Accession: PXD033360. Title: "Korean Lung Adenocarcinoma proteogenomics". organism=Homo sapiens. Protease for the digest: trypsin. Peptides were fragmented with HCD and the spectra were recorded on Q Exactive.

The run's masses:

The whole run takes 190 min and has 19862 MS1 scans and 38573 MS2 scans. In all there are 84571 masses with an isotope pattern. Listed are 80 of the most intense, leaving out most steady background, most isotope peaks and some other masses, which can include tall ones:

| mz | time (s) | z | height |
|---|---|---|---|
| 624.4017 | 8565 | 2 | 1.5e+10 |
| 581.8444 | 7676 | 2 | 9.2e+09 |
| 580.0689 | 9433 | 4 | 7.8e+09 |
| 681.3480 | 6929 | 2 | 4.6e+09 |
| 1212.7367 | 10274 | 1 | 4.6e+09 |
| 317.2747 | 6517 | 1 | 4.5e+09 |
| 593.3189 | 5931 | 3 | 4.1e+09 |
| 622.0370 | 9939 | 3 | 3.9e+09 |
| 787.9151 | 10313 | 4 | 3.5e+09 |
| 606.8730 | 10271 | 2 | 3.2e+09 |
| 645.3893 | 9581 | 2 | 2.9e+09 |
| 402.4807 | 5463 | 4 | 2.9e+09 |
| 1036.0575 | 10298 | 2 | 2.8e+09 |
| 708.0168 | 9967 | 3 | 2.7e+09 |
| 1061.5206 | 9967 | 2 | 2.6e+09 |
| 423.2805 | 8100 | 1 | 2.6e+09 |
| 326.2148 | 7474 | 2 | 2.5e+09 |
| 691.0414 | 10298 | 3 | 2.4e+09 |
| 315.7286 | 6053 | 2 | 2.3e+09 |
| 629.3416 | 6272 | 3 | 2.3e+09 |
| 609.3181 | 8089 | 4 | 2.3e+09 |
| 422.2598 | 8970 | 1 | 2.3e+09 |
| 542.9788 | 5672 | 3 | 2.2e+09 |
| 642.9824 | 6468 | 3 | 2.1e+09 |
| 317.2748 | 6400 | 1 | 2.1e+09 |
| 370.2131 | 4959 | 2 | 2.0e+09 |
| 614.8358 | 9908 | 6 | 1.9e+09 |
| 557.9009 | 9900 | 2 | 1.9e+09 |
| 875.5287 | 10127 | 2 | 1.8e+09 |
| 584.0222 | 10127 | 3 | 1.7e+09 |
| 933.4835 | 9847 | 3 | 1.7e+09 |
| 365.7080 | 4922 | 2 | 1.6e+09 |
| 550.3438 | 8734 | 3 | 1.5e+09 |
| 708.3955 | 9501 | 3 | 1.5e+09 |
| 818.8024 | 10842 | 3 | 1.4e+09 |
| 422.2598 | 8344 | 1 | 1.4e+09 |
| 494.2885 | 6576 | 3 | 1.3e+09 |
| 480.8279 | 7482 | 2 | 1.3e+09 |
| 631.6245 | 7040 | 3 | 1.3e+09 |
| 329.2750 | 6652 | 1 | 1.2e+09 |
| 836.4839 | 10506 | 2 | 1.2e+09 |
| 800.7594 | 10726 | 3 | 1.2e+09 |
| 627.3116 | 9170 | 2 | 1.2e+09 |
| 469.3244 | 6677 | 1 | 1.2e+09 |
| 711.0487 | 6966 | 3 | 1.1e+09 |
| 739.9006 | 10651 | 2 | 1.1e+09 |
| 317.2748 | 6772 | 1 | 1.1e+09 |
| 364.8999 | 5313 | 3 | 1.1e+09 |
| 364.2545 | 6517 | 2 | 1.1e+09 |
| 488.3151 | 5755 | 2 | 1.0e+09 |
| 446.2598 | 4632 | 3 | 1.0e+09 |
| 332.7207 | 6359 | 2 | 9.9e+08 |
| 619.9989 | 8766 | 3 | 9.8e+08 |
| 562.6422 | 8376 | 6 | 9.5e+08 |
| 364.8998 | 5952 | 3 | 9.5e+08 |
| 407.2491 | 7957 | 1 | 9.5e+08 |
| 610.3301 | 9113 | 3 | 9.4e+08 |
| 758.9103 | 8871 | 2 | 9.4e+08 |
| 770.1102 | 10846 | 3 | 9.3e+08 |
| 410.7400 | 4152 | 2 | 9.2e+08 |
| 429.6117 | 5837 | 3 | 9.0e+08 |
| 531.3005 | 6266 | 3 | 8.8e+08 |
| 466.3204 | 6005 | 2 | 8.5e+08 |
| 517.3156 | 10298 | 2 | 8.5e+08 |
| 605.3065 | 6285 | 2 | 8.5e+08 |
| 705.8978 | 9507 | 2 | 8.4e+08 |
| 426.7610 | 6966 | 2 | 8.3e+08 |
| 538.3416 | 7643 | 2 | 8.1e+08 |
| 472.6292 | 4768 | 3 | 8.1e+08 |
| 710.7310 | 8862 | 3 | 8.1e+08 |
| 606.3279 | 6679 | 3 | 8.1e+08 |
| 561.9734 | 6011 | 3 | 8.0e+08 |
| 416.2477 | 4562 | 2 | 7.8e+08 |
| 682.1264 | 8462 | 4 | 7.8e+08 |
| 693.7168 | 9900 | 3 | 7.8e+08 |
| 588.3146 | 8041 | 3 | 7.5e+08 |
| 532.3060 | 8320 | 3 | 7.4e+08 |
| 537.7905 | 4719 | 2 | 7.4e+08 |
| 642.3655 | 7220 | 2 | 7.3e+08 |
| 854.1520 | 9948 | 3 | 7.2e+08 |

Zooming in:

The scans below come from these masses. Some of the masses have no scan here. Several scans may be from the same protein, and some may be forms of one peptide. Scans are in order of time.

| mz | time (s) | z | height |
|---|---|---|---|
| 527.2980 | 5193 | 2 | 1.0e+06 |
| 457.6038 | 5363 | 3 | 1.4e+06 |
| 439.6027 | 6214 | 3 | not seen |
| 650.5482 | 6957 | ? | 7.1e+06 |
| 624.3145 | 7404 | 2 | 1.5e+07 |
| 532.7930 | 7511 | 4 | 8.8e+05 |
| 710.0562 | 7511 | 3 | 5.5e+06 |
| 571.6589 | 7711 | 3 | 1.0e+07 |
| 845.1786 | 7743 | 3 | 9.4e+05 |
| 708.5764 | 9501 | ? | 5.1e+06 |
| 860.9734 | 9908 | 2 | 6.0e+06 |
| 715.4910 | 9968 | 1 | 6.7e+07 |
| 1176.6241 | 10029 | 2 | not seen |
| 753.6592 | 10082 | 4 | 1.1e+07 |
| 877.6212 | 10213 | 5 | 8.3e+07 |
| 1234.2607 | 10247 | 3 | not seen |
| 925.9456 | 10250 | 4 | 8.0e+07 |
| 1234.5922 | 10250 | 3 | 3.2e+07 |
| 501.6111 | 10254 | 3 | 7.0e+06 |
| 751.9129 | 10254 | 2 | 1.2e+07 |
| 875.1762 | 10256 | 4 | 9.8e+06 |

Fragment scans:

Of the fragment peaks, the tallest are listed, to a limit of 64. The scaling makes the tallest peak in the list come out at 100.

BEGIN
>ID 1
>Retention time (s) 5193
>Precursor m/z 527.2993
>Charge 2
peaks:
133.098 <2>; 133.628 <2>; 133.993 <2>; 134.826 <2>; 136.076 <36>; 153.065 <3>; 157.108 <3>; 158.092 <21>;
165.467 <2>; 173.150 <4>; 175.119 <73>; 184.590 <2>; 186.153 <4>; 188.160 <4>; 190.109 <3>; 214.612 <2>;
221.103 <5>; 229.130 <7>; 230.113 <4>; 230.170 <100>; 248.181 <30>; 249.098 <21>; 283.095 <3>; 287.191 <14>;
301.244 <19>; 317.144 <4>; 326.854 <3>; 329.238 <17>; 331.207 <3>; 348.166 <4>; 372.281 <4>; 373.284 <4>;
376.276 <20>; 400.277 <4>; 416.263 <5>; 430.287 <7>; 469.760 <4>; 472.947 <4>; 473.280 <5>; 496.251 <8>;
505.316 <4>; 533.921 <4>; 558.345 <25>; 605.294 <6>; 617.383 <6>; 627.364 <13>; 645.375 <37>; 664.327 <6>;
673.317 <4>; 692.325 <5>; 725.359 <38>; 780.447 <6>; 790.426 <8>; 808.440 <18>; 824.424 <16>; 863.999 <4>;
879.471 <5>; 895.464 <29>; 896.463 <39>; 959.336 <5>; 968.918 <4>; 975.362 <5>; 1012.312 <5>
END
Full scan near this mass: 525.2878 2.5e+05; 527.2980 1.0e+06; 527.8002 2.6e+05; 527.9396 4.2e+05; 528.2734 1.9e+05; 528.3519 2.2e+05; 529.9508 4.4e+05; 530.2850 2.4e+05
First choice: [+229.1629]-VTQSYAR - high, 95%
Matched peaks:
* 136.076 = immonium Y
* 157.108 = y1-H2O
* 158.092 = y1-NH3
* 175.119 = y1
* 229.130 = y2-NH3
* 230.113 = TQ internal
* 230.170 = whole tag
* 301.244 = a1
* 317.144 = TQS internal
* 329.238 = b1
* 430.287 = b2
* 496.251 = y4
* 558.345 = b3
* 617.383 = a4
* 627.364 = b4-H2O
* 645.375 = b4
* 725.359 = y6
* 780.447 = a5
* 790.426 = b5-H2O
* 808.440 = b5
* 879.471 = b6

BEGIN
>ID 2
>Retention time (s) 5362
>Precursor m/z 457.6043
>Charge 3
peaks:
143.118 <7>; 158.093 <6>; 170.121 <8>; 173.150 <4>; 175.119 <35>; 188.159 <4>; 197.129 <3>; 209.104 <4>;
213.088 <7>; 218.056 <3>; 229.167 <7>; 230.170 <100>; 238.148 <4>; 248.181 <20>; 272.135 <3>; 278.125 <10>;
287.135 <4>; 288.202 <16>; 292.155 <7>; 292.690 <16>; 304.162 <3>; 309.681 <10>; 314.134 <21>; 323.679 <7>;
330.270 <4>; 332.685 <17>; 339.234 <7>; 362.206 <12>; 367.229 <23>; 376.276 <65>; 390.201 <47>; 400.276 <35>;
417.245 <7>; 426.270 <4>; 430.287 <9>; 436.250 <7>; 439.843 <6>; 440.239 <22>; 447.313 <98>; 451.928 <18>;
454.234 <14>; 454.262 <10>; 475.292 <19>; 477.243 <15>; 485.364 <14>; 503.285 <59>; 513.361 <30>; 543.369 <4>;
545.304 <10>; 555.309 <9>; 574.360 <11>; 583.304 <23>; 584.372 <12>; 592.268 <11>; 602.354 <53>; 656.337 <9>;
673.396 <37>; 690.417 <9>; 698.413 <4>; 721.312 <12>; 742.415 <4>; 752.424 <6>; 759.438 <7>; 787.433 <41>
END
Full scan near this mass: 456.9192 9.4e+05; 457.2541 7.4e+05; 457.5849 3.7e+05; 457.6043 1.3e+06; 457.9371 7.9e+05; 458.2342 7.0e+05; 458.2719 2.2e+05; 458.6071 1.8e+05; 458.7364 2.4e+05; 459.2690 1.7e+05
First choice: [+229.1629]-C[+57.0215]LVANHAK[+229.1629] - very high, 99%
Matched peaks:
* 209.104 = HA internal
* 230.170 = whole tag
* 292.690 = y3++
* 362.206 = a1
* 376.276 = y1
* 390.201 = b1
* 430.287 = y2-NH3
* 447.313 = y2
* 451.928 = prec-NH3+++
* 454.234 = b6-NH3++
* 475.292 = a2
* 503.285 = b2
* 574.360 = a3
* 584.372 = y3
* 602.354 = b3
* 673.396 = b4
* 698.413 = y4
* 752.424 = y5-NH3
* 759.438 = a5
* 787.433 = b5

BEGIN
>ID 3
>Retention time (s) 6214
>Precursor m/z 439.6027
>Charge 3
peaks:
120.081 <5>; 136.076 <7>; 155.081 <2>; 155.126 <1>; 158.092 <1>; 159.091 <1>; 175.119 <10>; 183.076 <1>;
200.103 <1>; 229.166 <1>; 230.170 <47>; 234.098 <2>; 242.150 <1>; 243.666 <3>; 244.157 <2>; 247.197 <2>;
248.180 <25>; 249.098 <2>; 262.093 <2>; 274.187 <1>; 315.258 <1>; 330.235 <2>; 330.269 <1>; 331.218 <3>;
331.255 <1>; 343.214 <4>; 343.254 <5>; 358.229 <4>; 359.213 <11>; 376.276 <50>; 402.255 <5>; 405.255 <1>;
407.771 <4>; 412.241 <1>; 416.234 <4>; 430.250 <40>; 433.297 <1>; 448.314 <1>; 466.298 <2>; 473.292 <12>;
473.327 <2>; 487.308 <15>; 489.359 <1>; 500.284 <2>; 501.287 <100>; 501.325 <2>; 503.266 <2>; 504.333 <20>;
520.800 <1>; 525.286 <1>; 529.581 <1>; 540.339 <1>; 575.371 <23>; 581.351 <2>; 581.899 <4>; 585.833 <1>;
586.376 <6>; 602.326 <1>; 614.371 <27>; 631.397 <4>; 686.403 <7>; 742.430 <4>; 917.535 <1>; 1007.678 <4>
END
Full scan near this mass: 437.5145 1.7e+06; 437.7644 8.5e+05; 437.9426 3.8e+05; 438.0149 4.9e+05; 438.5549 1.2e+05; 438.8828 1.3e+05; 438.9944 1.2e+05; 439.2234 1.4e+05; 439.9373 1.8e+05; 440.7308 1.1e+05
First choice: [+229.1629]-EAALQAQK[+229.1629] - very high, 99%
Matched peaks:
* 200.103 = QA internal
* 230.170 = whole tag
* 242.150 = LQ internal
* 244.157 = y2-NH3++
* 331.218 = a1
* 359.213 = b1
* 376.276 = y1
* 402.255 = a2
* 412.241 = b2-H2O
* 430.250 = b2
* 473.292 = a3
* 487.308 = y2-NH3
* 501.287 = b3
* 504.333 = y2
* 575.371 = y3
* 586.376 = a4
* 614.371 = b4
* 686.403 = y4-NH3
* 742.430 = b5

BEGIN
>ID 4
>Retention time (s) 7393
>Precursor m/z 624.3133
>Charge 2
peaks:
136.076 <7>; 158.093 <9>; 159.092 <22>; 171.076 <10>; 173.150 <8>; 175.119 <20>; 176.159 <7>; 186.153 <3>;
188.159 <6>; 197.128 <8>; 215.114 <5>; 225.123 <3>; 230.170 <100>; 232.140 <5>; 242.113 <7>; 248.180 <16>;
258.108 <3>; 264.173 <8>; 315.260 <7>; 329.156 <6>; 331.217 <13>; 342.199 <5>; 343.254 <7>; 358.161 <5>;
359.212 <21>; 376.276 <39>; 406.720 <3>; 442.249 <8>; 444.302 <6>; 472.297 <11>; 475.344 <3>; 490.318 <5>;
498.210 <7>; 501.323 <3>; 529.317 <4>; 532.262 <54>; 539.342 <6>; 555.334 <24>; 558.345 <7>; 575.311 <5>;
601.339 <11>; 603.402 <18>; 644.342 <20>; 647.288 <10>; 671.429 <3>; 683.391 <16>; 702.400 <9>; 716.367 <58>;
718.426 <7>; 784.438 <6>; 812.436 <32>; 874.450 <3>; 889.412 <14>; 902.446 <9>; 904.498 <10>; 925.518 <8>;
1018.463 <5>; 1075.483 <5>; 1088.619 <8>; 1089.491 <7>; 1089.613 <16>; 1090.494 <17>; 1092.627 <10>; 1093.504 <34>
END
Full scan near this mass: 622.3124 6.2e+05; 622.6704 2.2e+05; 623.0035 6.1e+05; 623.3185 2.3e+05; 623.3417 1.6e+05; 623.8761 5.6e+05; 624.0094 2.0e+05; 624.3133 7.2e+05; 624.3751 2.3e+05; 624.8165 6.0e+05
First choice: [+229.1629]-ELEDWNGR - very high, 99%
Matched peaks:
* 158.093 = y1-NH3
* 159.092 = immonium W
* 175.119 = y1
* 215.114 = y2-NH3
* 230.170 = whole tag
* 232.140 = y2
* 329.156 = y3-NH3
* 331.217 = a1
* 358.161 = LED internal
* 359.212 = b1
* 444.302 = a2
* 472.297 = b2
* 532.262 = y4
* 601.339 = b3
* 647.288 = y5
* 716.367 = b4
* 874.450 = a5
* 889.412 = y7
* 902.446 = b5

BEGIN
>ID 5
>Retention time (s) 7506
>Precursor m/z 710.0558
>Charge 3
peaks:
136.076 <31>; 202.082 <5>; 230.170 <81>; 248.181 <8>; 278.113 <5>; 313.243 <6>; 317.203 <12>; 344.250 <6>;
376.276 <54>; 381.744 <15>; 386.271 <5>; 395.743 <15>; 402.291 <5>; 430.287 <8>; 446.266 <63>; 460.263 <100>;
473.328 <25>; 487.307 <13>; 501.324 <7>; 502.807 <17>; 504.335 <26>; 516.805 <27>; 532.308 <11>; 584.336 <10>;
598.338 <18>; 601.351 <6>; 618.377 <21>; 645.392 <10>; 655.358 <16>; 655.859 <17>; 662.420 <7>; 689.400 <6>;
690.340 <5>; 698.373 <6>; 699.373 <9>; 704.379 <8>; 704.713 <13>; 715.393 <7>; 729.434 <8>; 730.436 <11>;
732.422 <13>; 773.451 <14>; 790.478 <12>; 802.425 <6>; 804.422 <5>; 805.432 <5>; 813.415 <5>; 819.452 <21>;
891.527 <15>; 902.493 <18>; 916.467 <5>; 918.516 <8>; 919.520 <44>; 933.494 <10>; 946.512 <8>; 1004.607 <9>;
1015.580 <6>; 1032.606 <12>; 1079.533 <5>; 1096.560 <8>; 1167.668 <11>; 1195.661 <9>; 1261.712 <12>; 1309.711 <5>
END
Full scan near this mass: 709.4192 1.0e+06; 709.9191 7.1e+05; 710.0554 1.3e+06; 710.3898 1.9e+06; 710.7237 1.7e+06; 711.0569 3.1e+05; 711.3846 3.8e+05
First choice: [+229.1629]-RYLQEIYNSNNQK[+229.1629] - very high, 99%
Matched peaks:
* 136.076 = immonium Y
* 202.082 = NS internal
* 230.170 = whole tag
* 278.113 = YN internal
* 376.276 = y1
* 386.271 = b1
* 395.743 = b4++
* 460.263 = b5++
* 487.307 = y2-NH3
* 504.335 = y2
* 516.805 = b6++
* 532.308 = b2-NH3
* 598.338 = b7++
* 601.351 = y3-NH3
* 618.377 = y3
* 645.392 = b3-NH3
* 655.358 = b8++
* 655.859 = b8++ 13C
* 662.420 = b3
* 704.379 = prec-NH3+++
* 704.713 = prec-NH3+++ 13C
* 715.393 = y4-NH3
* 732.422 = y4
* 773.451 = b4-NH3
* 790.478 = b4
* 802.425 = y5-NH3
* 819.452 = y5
* 891.527 = a5
* 902.493 = b5-NH3
* 916.467 = y6-NH3
* 919.520 = b5
* 933.494 = y6
* 1004.607 = a6
* 1015.580 = b6-NH3
* 1032.606 = b6
* 1079.533 = y7-NH3
* 1096.560 = y7
* 1167.668 = a7
* 1195.661 = b7
* 1309.711 = b8

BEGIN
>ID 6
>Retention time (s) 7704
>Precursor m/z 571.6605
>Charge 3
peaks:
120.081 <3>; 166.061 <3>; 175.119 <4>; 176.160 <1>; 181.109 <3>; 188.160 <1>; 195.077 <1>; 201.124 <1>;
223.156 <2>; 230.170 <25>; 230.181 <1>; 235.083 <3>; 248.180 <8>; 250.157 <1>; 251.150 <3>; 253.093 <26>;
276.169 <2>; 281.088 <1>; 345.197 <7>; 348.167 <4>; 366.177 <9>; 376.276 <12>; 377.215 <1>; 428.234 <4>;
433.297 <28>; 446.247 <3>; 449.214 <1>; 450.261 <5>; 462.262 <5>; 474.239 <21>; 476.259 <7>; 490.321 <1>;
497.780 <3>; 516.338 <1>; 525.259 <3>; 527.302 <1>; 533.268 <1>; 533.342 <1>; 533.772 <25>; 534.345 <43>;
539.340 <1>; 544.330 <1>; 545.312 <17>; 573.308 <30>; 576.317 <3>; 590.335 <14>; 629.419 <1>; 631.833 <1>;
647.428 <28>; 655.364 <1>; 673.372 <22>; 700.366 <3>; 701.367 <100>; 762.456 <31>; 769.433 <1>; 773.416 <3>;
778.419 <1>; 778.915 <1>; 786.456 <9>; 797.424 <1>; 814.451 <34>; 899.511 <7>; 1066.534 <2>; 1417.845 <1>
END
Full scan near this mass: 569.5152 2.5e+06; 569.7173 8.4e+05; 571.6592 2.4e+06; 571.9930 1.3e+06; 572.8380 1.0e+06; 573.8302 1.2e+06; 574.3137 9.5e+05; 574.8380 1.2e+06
First choice: [+229.1629]-DT[+27.9949]VQIHDITGK[+229.1629] - very low, 35%
Matched peaks:
* 223.156 = IH-CO internal
* 230.170 = whole tag
* 251.150 = IH internal
* 253.093 = HD internal
* 345.197 = b1
* 366.177 = IHD internal
* 376.276 = y1
* 433.297 = y2
* 446.247 = a2
* 450.261 = y6++
* 474.239 = b2
* 476.259 = b6++
* 516.338 = y3-H2O
* 525.259 = b7-NH3++
* 533.772 = b7++
* 534.345 = y3
* 545.312 = a3
* 573.308 = b3
* 629.419 = y4-H2O
* 631.833 = b9-H2O++
* 647.428 = y4
* 673.372 = a4
* 701.367 = b4
* 762.456 = y5
* 786.456 = a5
* 797.424 = b5-NH3
* 814.451 = b5
* 899.511 = y6
* 1066.534 = b7

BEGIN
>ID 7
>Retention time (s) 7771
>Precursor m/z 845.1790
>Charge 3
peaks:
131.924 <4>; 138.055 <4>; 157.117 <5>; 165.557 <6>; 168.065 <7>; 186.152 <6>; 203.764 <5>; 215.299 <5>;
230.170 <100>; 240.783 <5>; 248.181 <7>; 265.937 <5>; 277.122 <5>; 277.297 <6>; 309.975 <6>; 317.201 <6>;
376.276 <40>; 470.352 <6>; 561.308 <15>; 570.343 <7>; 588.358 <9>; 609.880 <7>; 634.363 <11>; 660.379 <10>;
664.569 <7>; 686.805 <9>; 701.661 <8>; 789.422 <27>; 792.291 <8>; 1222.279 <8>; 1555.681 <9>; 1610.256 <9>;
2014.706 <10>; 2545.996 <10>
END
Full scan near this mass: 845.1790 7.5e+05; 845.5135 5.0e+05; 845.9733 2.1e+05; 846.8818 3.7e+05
First choice: no peptide assigned

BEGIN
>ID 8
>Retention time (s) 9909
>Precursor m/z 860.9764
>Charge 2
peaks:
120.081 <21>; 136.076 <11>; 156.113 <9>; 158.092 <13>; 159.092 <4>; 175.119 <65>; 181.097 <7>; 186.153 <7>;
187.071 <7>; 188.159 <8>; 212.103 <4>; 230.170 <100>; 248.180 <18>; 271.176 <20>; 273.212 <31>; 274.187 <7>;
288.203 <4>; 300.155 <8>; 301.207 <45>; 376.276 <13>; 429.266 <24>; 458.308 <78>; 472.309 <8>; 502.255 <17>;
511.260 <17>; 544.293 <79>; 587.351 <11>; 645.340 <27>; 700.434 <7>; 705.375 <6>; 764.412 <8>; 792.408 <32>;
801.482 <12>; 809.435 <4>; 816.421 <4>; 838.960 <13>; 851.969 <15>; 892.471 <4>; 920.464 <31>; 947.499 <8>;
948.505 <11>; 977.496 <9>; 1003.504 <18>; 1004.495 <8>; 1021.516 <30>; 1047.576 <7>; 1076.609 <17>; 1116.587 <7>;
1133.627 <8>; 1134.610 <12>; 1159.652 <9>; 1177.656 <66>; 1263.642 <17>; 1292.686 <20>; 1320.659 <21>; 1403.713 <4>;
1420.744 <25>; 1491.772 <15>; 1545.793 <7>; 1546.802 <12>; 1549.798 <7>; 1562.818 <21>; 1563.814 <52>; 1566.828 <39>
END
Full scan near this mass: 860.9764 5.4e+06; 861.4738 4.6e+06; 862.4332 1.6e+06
First choice: [+229.1629]-AQDTFQTIEGIIR - very high, 99%
Matched peaks:
* 120.081 = immonium F
* 158.092 = y1-NH3
* 175.119 = y1
* 187.071 = EG internal
* 230.170 = whole tag
* 271.176 = y2-NH3
* 273.212 = a1
* 288.203 = y2
* 300.155 = IEG internal
* 301.207 = b1
* 429.266 = b2
* 458.308 = y4
* 544.293 = b3
* 587.351 = y5
* 645.340 = b4
* 700.434 = y6
* 764.412 = a5
* 792.408 = b5
* 801.482 = y7
* 851.969 = prec-H2O++
* 892.471 = a6
* 920.464 = b6
* 1003.504 = b7-H2O
* 1004.495 = b7-NH3
* 1021.516 = b7
* 1076.609 = y9
* 1116.587 = b8-H2O
* 1159.652 = y10-H2O
* 1177.656 = y10
* 1263.642 = b9
* 1292.686 = y11
* 1320.659 = b10
* 1403.713 = y12-NH3
* 1420.744 = y12

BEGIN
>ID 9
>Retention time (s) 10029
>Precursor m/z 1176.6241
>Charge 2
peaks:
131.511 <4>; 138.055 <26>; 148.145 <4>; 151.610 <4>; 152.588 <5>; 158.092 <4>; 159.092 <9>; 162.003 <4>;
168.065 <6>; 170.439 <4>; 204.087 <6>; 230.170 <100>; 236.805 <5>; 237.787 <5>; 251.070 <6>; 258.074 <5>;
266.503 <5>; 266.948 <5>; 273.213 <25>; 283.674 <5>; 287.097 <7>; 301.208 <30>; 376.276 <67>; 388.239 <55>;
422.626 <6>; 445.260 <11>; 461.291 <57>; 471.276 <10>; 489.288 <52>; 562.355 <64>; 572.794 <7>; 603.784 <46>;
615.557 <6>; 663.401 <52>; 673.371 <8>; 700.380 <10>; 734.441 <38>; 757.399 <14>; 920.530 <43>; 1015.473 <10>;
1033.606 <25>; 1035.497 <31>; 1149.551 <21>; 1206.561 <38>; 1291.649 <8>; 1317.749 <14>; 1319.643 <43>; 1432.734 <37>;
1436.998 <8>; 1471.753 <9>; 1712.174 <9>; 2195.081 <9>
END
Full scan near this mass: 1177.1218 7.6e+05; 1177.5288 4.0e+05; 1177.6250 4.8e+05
First choice: [+229.1629]-ASTPNGYDNGIIWATWK[+229.1629] - very high, 99%
Matched peaks:
* 159.092 = immonium W
* 230.170 = whole tag
* 273.213 = a1
* 287.097 = DNG internal
* 301.208 = b1
* 376.276 = y1
* 388.239 = b2
* 461.291 = a3
* 471.276 = b3-H2O
* 489.288 = b3
* 562.355 = y2
* 663.401 = y3
* 700.380 = b5
* 734.441 = y4
* 757.399 = b6
* 920.530 = y5
* 1033.606 = y6
* 1035.497 = b8
* 1149.551 = b9
* 1206.561 = b10
* 1291.649 = a11
* 1317.749 = y9
* 1319.643 = b11
* 1432.734 = b12

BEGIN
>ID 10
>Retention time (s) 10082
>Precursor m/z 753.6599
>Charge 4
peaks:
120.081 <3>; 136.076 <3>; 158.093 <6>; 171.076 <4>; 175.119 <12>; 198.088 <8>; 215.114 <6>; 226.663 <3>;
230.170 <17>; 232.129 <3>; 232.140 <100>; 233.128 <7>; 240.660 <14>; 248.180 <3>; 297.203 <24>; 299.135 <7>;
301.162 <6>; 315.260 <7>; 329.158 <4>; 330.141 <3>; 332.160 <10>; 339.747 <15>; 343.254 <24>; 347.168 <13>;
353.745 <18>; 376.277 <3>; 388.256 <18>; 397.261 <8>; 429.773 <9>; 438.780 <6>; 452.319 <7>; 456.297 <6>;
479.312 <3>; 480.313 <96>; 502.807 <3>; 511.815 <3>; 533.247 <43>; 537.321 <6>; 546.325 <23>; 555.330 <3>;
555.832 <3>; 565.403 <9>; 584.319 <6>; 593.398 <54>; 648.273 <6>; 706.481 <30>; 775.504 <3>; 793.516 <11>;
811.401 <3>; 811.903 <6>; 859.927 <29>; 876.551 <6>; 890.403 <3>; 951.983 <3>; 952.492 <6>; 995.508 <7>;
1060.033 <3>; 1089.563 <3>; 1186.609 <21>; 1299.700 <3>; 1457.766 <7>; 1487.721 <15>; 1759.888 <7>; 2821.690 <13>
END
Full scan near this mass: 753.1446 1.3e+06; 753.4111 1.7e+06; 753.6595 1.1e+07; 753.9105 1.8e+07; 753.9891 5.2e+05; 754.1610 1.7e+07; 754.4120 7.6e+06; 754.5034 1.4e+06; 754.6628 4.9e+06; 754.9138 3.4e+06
First choice: [+229.1629]-IHLISTQSAIPYALRVELEDWN[+0.9840]GR - very high, 99%
Matched peaks:
* 136.076 = immonium Y
* 158.093 = y1-NH3
* 175.119 = y1
* 215.114 = y2-NH3
* 230.170 = whole tag
* 232.140 = y2
* 240.660 = b2++
* 297.203 = b3++
* 315.260 = a1
* 329.158 = y3-H2O
* 330.141 = y3-NH3
* 332.160 = PYA internal
* 343.254 = b1
* 347.168 = y3
* 353.745 = b4++
* 388.256 = b5-H2O++
* 397.261 = b5++
* 438.780 = b6-H2O++
* 452.319 = a2
* 480.313 = b2
* 502.807 = b7-H2O++
* 511.815 = b7++
* 533.247 = y4
* 546.325 = b8-H2O++
* 555.330 = b8++
* 555.832 = b8++ 13C
* 565.403 = a3
* 593.398 = b3
* 648.273 = y5
* 706.481 = b4
* 775.504 = b5-H2O
* 793.516 = b5
* 811.401 = y13++
* 811.903 = y13++ 13C
* 859.927 = y14++
* 876.551 = b6-H2O
* 890.403 = y7
* 951.983 = y16++
* 952.492 = y16++ 13C
* 995.508 = y17++

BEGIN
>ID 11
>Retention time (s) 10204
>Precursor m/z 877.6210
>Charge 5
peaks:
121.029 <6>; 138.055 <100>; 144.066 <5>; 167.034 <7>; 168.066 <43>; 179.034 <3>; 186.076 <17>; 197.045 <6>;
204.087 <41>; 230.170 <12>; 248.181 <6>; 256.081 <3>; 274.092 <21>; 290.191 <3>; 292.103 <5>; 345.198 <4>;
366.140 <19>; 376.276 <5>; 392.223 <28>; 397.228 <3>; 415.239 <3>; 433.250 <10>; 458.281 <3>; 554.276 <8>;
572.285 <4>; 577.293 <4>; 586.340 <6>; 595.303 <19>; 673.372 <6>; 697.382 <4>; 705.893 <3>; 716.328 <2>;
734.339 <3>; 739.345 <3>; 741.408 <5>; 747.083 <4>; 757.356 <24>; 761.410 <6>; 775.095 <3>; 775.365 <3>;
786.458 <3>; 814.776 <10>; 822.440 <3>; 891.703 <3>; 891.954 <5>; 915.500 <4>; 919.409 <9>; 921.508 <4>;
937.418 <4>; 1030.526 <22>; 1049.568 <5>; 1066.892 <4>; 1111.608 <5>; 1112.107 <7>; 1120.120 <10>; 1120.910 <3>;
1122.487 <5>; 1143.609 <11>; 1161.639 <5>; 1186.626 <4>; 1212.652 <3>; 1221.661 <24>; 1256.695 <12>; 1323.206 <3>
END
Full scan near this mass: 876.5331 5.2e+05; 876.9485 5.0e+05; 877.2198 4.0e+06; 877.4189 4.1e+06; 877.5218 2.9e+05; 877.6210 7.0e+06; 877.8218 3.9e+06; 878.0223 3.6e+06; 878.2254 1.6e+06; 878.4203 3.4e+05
First choice: [+229.1629]-DLQSLEDILHQVENK[+229.1629] with an N-glycan of about 2143 Da, composition not settled, taking the precursor as the M+2 isotope peak - high, 90%
Matched peaks:
* 138.055 = ox HexNAc fragment
* 144.066 = ox HexNAc fragment
* 168.066 = ox HexNAc-2H2O
* 186.076 = ox HexNAc-H2O
* 204.087 = ox HexNAc
* 230.170 = whole tag
* 345.198 = b1
* 366.140 = ox HexHexNAc
* 376.276 = y1
* 415.239 = y5-NH3++
* 458.281 = b2
* 586.340 = b3
* 673.372 = b4
* 697.382 = b10++
* 747.083 = Y0+++
* 761.410 = b11++
* 786.458 = b5
* 814.776 = Y1+++
* 915.500 = b6
* 1030.526 = b7
* 1120.120 = Y0++
* 1143.609 = b8
* 1221.661 = Y1++
* 1256.695 = b9
* 1323.206 = Y2++

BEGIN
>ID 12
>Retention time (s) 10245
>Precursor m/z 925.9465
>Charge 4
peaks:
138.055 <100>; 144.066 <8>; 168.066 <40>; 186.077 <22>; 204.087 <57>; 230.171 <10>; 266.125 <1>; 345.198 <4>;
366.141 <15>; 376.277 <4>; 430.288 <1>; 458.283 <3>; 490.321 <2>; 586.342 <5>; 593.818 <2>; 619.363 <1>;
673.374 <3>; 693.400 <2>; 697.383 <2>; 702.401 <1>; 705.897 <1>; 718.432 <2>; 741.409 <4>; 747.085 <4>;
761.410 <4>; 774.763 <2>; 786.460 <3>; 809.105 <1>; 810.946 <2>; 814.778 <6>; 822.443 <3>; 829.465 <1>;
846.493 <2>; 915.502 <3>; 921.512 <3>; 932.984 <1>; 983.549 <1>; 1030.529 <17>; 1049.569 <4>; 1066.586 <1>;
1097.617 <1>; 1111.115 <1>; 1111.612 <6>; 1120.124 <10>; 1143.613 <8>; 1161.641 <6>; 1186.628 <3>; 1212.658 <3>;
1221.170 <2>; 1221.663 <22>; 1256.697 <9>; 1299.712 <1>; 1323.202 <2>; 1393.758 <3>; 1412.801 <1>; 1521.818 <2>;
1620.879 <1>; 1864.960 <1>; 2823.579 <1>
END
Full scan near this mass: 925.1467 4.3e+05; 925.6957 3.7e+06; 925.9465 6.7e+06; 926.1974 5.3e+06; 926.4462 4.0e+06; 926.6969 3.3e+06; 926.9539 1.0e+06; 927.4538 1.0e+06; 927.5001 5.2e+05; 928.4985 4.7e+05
First choice: [+229.1629]-DLQSLEDILHQVEN[+1460.5288]K[+229.1629] picked at isotope +1 - high, 90%
Matched peaks:
* 138.055 = ox HexNAc fragment
* 144.066 = ox HexNAc fragment
* 168.066 = ox HexNAc-2H2O
* 186.077 = ox HexNAc-H2O
* 204.087 = ox HexNAc
* 230.171 = whole tag
* 266.125 = HQ internal
* 345.198 = b1
* 366.141 = ox HexHexNAc
* 376.277 = y1
* 430.288 = a2
* 458.283 = b2
* 490.321 = y2
* 586.342 = b3
* 619.363 = y3
* 673.374 = b4
* 697.383 = b10++
* 718.432 = y4
* 747.085 = Y0+++
* 761.410 = b11++
* 786.460 = b5
* 810.946 = b12++
* 814.778 = Y1+++
* 829.465 = y5-NH3
* 846.493 = y5
* 915.502 = b6
* 983.549 = y6
* 1030.529 = b7
* 1120.124 = Y0++
* 1143.613 = b8
* 1221.663 = Y1++
* 1256.697 = b9
* 1323.202 = Y2++
* 1393.758 = b10
* 1521.818 = b11
* 1620.879 = b12

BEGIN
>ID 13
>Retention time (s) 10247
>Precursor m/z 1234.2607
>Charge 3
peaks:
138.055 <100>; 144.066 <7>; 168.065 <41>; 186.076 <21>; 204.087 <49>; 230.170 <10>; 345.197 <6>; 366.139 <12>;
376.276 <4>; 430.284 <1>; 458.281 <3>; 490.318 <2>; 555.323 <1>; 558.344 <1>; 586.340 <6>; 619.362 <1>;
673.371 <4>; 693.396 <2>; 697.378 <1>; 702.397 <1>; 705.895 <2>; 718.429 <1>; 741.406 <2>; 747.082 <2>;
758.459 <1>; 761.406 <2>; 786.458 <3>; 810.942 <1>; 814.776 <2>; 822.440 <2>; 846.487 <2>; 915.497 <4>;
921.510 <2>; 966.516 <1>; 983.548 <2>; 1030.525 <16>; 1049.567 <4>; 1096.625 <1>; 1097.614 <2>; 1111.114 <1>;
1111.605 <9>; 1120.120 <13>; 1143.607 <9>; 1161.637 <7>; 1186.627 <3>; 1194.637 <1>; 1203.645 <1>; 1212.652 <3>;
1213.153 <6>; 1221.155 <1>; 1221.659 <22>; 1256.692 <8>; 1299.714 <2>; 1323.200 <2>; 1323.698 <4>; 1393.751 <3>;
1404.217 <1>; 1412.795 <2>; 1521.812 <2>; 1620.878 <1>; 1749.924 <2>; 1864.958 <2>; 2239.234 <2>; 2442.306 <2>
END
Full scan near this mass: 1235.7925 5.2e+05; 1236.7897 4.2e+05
First choice: [+229.1629]-DLQSLEDILHQVEN[+1460.5288]K[+229.1629] picked at isotope +1 - high, 90%
Matched peaks:
* 138.055 = ox HexNAc fragment
* 144.066 = ox HexNAc fragment
* 168.065 = ox HexNAc-2H2O
* 186.076 = ox HexNAc-H2O
* 204.087 = ox HexNAc
* 230.170 = whole tag
* 345.197 = b1
* 366.139 = ox HexHexNAc
* 376.276 = y1
* 430.284 = a2
* 458.281 = b2
* 490.318 = y2
* 558.344 = a3
* 586.340 = b3
* 619.362 = y3
* 673.371 = b4
* 697.378 = b10++
* 718.429 = y4
* 747.082 = Y0+++
* 758.459 = a5
* 761.406 = b11++
* 786.458 = b5
* 810.942 = b12++
* 814.776 = Y1+++
* 846.487 = y5
* 915.497 = b6
* 966.516 = y6-NH3
* 983.548 = y6
* 1030.525 = b7
* 1096.625 = y7
* 1120.120 = Y0++
* 1143.607 = b8
* 1221.659 = Y1++
* 1256.692 = b9
* 1323.200 = Y2++
* 1323.698 = Y2++ 13C
* 1393.751 = b10
* 1404.217 = Y3++
* 1521.812 = b11
* 1620.878 = b12
* 1749.924 = b13
* 2239.234 = Y0
* 2442.306 = Y1

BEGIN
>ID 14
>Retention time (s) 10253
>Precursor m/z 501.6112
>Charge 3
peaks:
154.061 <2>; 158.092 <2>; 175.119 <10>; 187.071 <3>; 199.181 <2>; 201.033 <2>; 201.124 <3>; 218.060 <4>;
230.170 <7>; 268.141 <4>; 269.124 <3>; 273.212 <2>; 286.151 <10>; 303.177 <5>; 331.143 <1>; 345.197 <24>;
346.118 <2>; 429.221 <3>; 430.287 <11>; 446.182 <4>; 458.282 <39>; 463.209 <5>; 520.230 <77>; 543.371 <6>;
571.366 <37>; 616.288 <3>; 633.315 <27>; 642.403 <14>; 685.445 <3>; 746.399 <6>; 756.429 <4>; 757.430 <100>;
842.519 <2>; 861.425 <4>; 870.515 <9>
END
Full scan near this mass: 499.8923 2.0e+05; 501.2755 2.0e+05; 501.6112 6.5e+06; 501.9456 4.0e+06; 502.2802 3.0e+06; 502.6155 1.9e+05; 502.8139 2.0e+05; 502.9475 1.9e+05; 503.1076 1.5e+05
First choice: [+229.1629]-DLLADLIGC[+57.0215]QR - very high, 99%
Matched peaks:
* 158.092 = y1-NH3
* 175.119 = y1
* 187.071 = AD internal
* 218.060 = GC[+57.0215] internal
* 230.170 = whole tag
* 286.151 = y2-NH3
* 303.177 = y2
* 331.143 = IGC[+57.0215] internal
* 345.197 = b1
* 346.118 = GC[+57.0215]Q internal
* 430.287 = a2
* 446.182 = y3-NH3
* 458.282 = b2
* 463.209 = y3
* 520.230 = y4
* 543.371 = a3
* 571.366 = b3
* 616.288 = y5-NH3
* 633.315 = y5
* 642.403 = b4
* 746.399 = y6
* 757.430 = b5
* 842.519 = a6
* 861.425 = y7
* 870.515 = b6

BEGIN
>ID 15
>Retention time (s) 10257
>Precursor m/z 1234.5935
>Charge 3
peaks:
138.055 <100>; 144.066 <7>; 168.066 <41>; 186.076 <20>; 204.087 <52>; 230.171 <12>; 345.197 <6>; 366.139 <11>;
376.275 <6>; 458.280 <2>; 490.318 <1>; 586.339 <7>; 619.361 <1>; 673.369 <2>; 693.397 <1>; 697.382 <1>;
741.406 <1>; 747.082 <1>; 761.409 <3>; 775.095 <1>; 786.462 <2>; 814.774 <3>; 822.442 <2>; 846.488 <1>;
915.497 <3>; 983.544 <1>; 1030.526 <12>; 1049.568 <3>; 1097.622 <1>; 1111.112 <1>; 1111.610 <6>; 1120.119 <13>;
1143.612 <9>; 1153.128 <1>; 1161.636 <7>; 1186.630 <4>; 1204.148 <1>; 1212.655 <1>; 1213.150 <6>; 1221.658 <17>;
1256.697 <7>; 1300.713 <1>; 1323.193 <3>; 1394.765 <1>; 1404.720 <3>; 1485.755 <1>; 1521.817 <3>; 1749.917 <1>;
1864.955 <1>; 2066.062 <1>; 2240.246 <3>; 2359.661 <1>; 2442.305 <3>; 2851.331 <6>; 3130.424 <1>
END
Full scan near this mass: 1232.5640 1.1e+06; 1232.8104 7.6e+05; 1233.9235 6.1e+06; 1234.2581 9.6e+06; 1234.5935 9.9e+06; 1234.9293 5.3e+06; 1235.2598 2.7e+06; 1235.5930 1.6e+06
First choice: [+229.1629]-DLQSLEDILHQVEN[+1460.5288]K[+229.1629] picked at isotope +2 - high, 90%
Matched peaks:
* 138.055 = ox HexNAc fragment
* 144.066 = ox HexNAc fragment
* 168.066 = ox HexNAc-2H2O
* 186.076 = ox HexNAc-H2O
* 204.087 = ox HexNAc
* 230.171 = whole tag
* 345.197 = b1
* 366.139 = ox HexHexNAc
* 376.275 = y1
* 458.280 = b2
* 490.318 = y2
* 586.339 = b3
* 619.361 = y3
* 673.369 = b4
* 697.382 = b10++
* 747.082 = Y0+++
* 761.409 = b11++
* 786.462 = b5
* 814.774 = Y1+++
* 846.488 = y5
* 915.497 = b6
* 983.544 = y6
* 1030.526 = b7
* 1120.119 = Y0++
* 1143.612 = b8
* 1221.658 = Y1++
* 1256.697 = b9
* 1323.193 = Y2++
* 1521.817 = b11
* 1749.917 = b13
* 2442.305 = Y1

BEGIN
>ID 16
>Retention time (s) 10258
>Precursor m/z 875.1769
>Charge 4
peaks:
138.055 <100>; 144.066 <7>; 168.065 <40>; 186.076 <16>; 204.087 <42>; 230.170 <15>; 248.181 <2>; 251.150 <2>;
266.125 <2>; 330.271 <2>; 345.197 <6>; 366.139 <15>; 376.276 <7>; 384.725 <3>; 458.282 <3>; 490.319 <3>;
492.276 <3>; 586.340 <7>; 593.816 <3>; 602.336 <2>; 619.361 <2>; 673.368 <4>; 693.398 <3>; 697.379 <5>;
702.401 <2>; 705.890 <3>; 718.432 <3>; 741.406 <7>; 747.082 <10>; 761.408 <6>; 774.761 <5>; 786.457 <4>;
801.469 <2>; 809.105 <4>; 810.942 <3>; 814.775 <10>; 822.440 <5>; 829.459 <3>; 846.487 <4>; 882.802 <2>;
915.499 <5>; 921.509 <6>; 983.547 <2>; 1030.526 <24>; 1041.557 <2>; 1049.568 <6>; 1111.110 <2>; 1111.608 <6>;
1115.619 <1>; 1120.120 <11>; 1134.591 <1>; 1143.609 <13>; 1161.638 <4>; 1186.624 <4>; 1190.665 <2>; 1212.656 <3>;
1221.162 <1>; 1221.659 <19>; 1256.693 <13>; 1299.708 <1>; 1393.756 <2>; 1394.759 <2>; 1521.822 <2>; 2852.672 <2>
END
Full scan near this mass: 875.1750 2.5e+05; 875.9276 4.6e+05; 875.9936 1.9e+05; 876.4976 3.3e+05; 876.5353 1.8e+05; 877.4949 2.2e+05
First choice: [+229.1629]-DLQSLEDILHQVEN[+1257.4494]K[+229.1629] picked at isotope +1 - high, 90%
Matched peaks:
* 138.055 = ox HexNAc fragment
* 144.066 = ox HexNAc fragment
* 168.065 = ox HexNAc-2H2O
* 186.076 = ox HexNAc-H2O
* 204.087 = ox HexNAc
* 230.170 = whole tag
* 251.150 = LH internal
* 266.125 = HQ internal
* 345.197 = b1
* 366.139 = ox HexHexNAc
* 376.276 = y1
* 458.282 = b2
* 490.319 = y2
* 492.276 = y6++
* 586.340 = b3
* 602.336 = y3-NH3
* 619.361 = y3
* 673.368 = b4
* 697.379 = b10++
* 718.432 = y4
* 747.082 = Y0+++
* 761.408 = b11++
* 786.457 = b5
* 810.942 = b12++
* 814.775 = Y1+++
* 829.459 = y5-NH3
* 846.487 = y5
* 915.499 = b6
* 983.547 = y6
* 1030.526 = b7
* 1115.619 = a8
* 1120.120 = Y0++
* 1143.609 = b8
* 1221.659 = Y1++
* 1256.693 = b9
* 1393.756 = b10
* 1394.759 = b10 13C
* 1521.822 = b11

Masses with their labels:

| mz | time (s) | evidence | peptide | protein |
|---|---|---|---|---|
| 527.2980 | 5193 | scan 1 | [+229.1629]-VTQSYAR | SMG1 |
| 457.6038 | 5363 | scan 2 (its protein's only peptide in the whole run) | [+229.1629]-C[+57.0215]LVANHAK[+229.1629] | ZFPL1 (rests on one peptide) |
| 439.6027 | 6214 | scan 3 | [+229.1629]-EAALQAQK[+229.1629] | SMG1 |
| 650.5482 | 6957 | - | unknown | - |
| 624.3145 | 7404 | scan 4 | [+229.1629]-ELEDWNGR | FGG |
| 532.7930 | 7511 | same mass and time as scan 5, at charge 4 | [+229.1629]-RYLQEIYNSNNQK[+229.1629] | FGG |
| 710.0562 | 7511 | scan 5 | [+229.1629]-RYLQEIYNSNNQK[+229.1629] | FGG |
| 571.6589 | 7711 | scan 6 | [+229.1629]-DT[+27.9949]VQIHDITGK[+229.1629] (only a guess) | FGG, if the peptide is right |
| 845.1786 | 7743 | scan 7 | unknown | - |
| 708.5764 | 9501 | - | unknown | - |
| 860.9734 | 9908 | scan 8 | [+229.1629]-AQDTFQTIEGIIR | SMG1 |
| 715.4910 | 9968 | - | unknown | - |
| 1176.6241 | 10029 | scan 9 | [+229.1629]-ASTPNGYDNGIIWATWK[+229.1629] | FGG |
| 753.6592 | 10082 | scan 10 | [+229.1629]-IHLISTQSAIPYALRVELEDWN[+0.9840]GR | FGG |
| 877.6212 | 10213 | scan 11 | [+229.1629]-DLQSLEDILHQVENK[+229.1629] carrying about 2143 Da of N-glycan of unsettled composition, taking the precursor as the M+2 isotope peak | FGG |
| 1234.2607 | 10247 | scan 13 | [+229.1629]-DLQSLEDILHQVEN[+1460.5288]K[+229.1629] picked at isotope +1 | FGG |
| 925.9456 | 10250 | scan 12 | [+229.1629]-DLQSLEDILHQVEN[+1460.5288]K[+229.1629] picked at isotope +1 | FGG |
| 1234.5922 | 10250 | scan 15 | [+229.1629]-DLQSLEDILHQVEN[+1460.5288]K[+229.1629] picked at isotope +2 | FGG |
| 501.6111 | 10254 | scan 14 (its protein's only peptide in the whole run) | [+229.1629]-DLLADLIGC[+57.0215]QR | PRP4K (rests on one peptide) |
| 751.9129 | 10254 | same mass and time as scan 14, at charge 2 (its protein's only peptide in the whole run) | [+229.1629]-DLLADLIGC[+57.0215]QR | PRP4K (rests on one peptide) |
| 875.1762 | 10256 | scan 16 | [+229.1629]-DLQSLEDILHQVEN[+1257.4494]K[+229.1629] picked at isotope +1 | FGG |

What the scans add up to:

- Scans 1, 3 and 8: 3 peptides of Serine/threonine-protein kinase SMG1 (SMG1, Q96Q15). These scans cover residues 936-948, 2225-2232 and 2313-2319 of its 3661 residues.
- Scans 4, 5, 9, 10, 11, 12, 13, 15 and 16: 5 peptides of Fibrinogen gamma chain (FGG, P02679). These scans cover residues 65-79, 134-146, 259-282 and 383-399 of its 453 residues. Scan 6 may belong here too.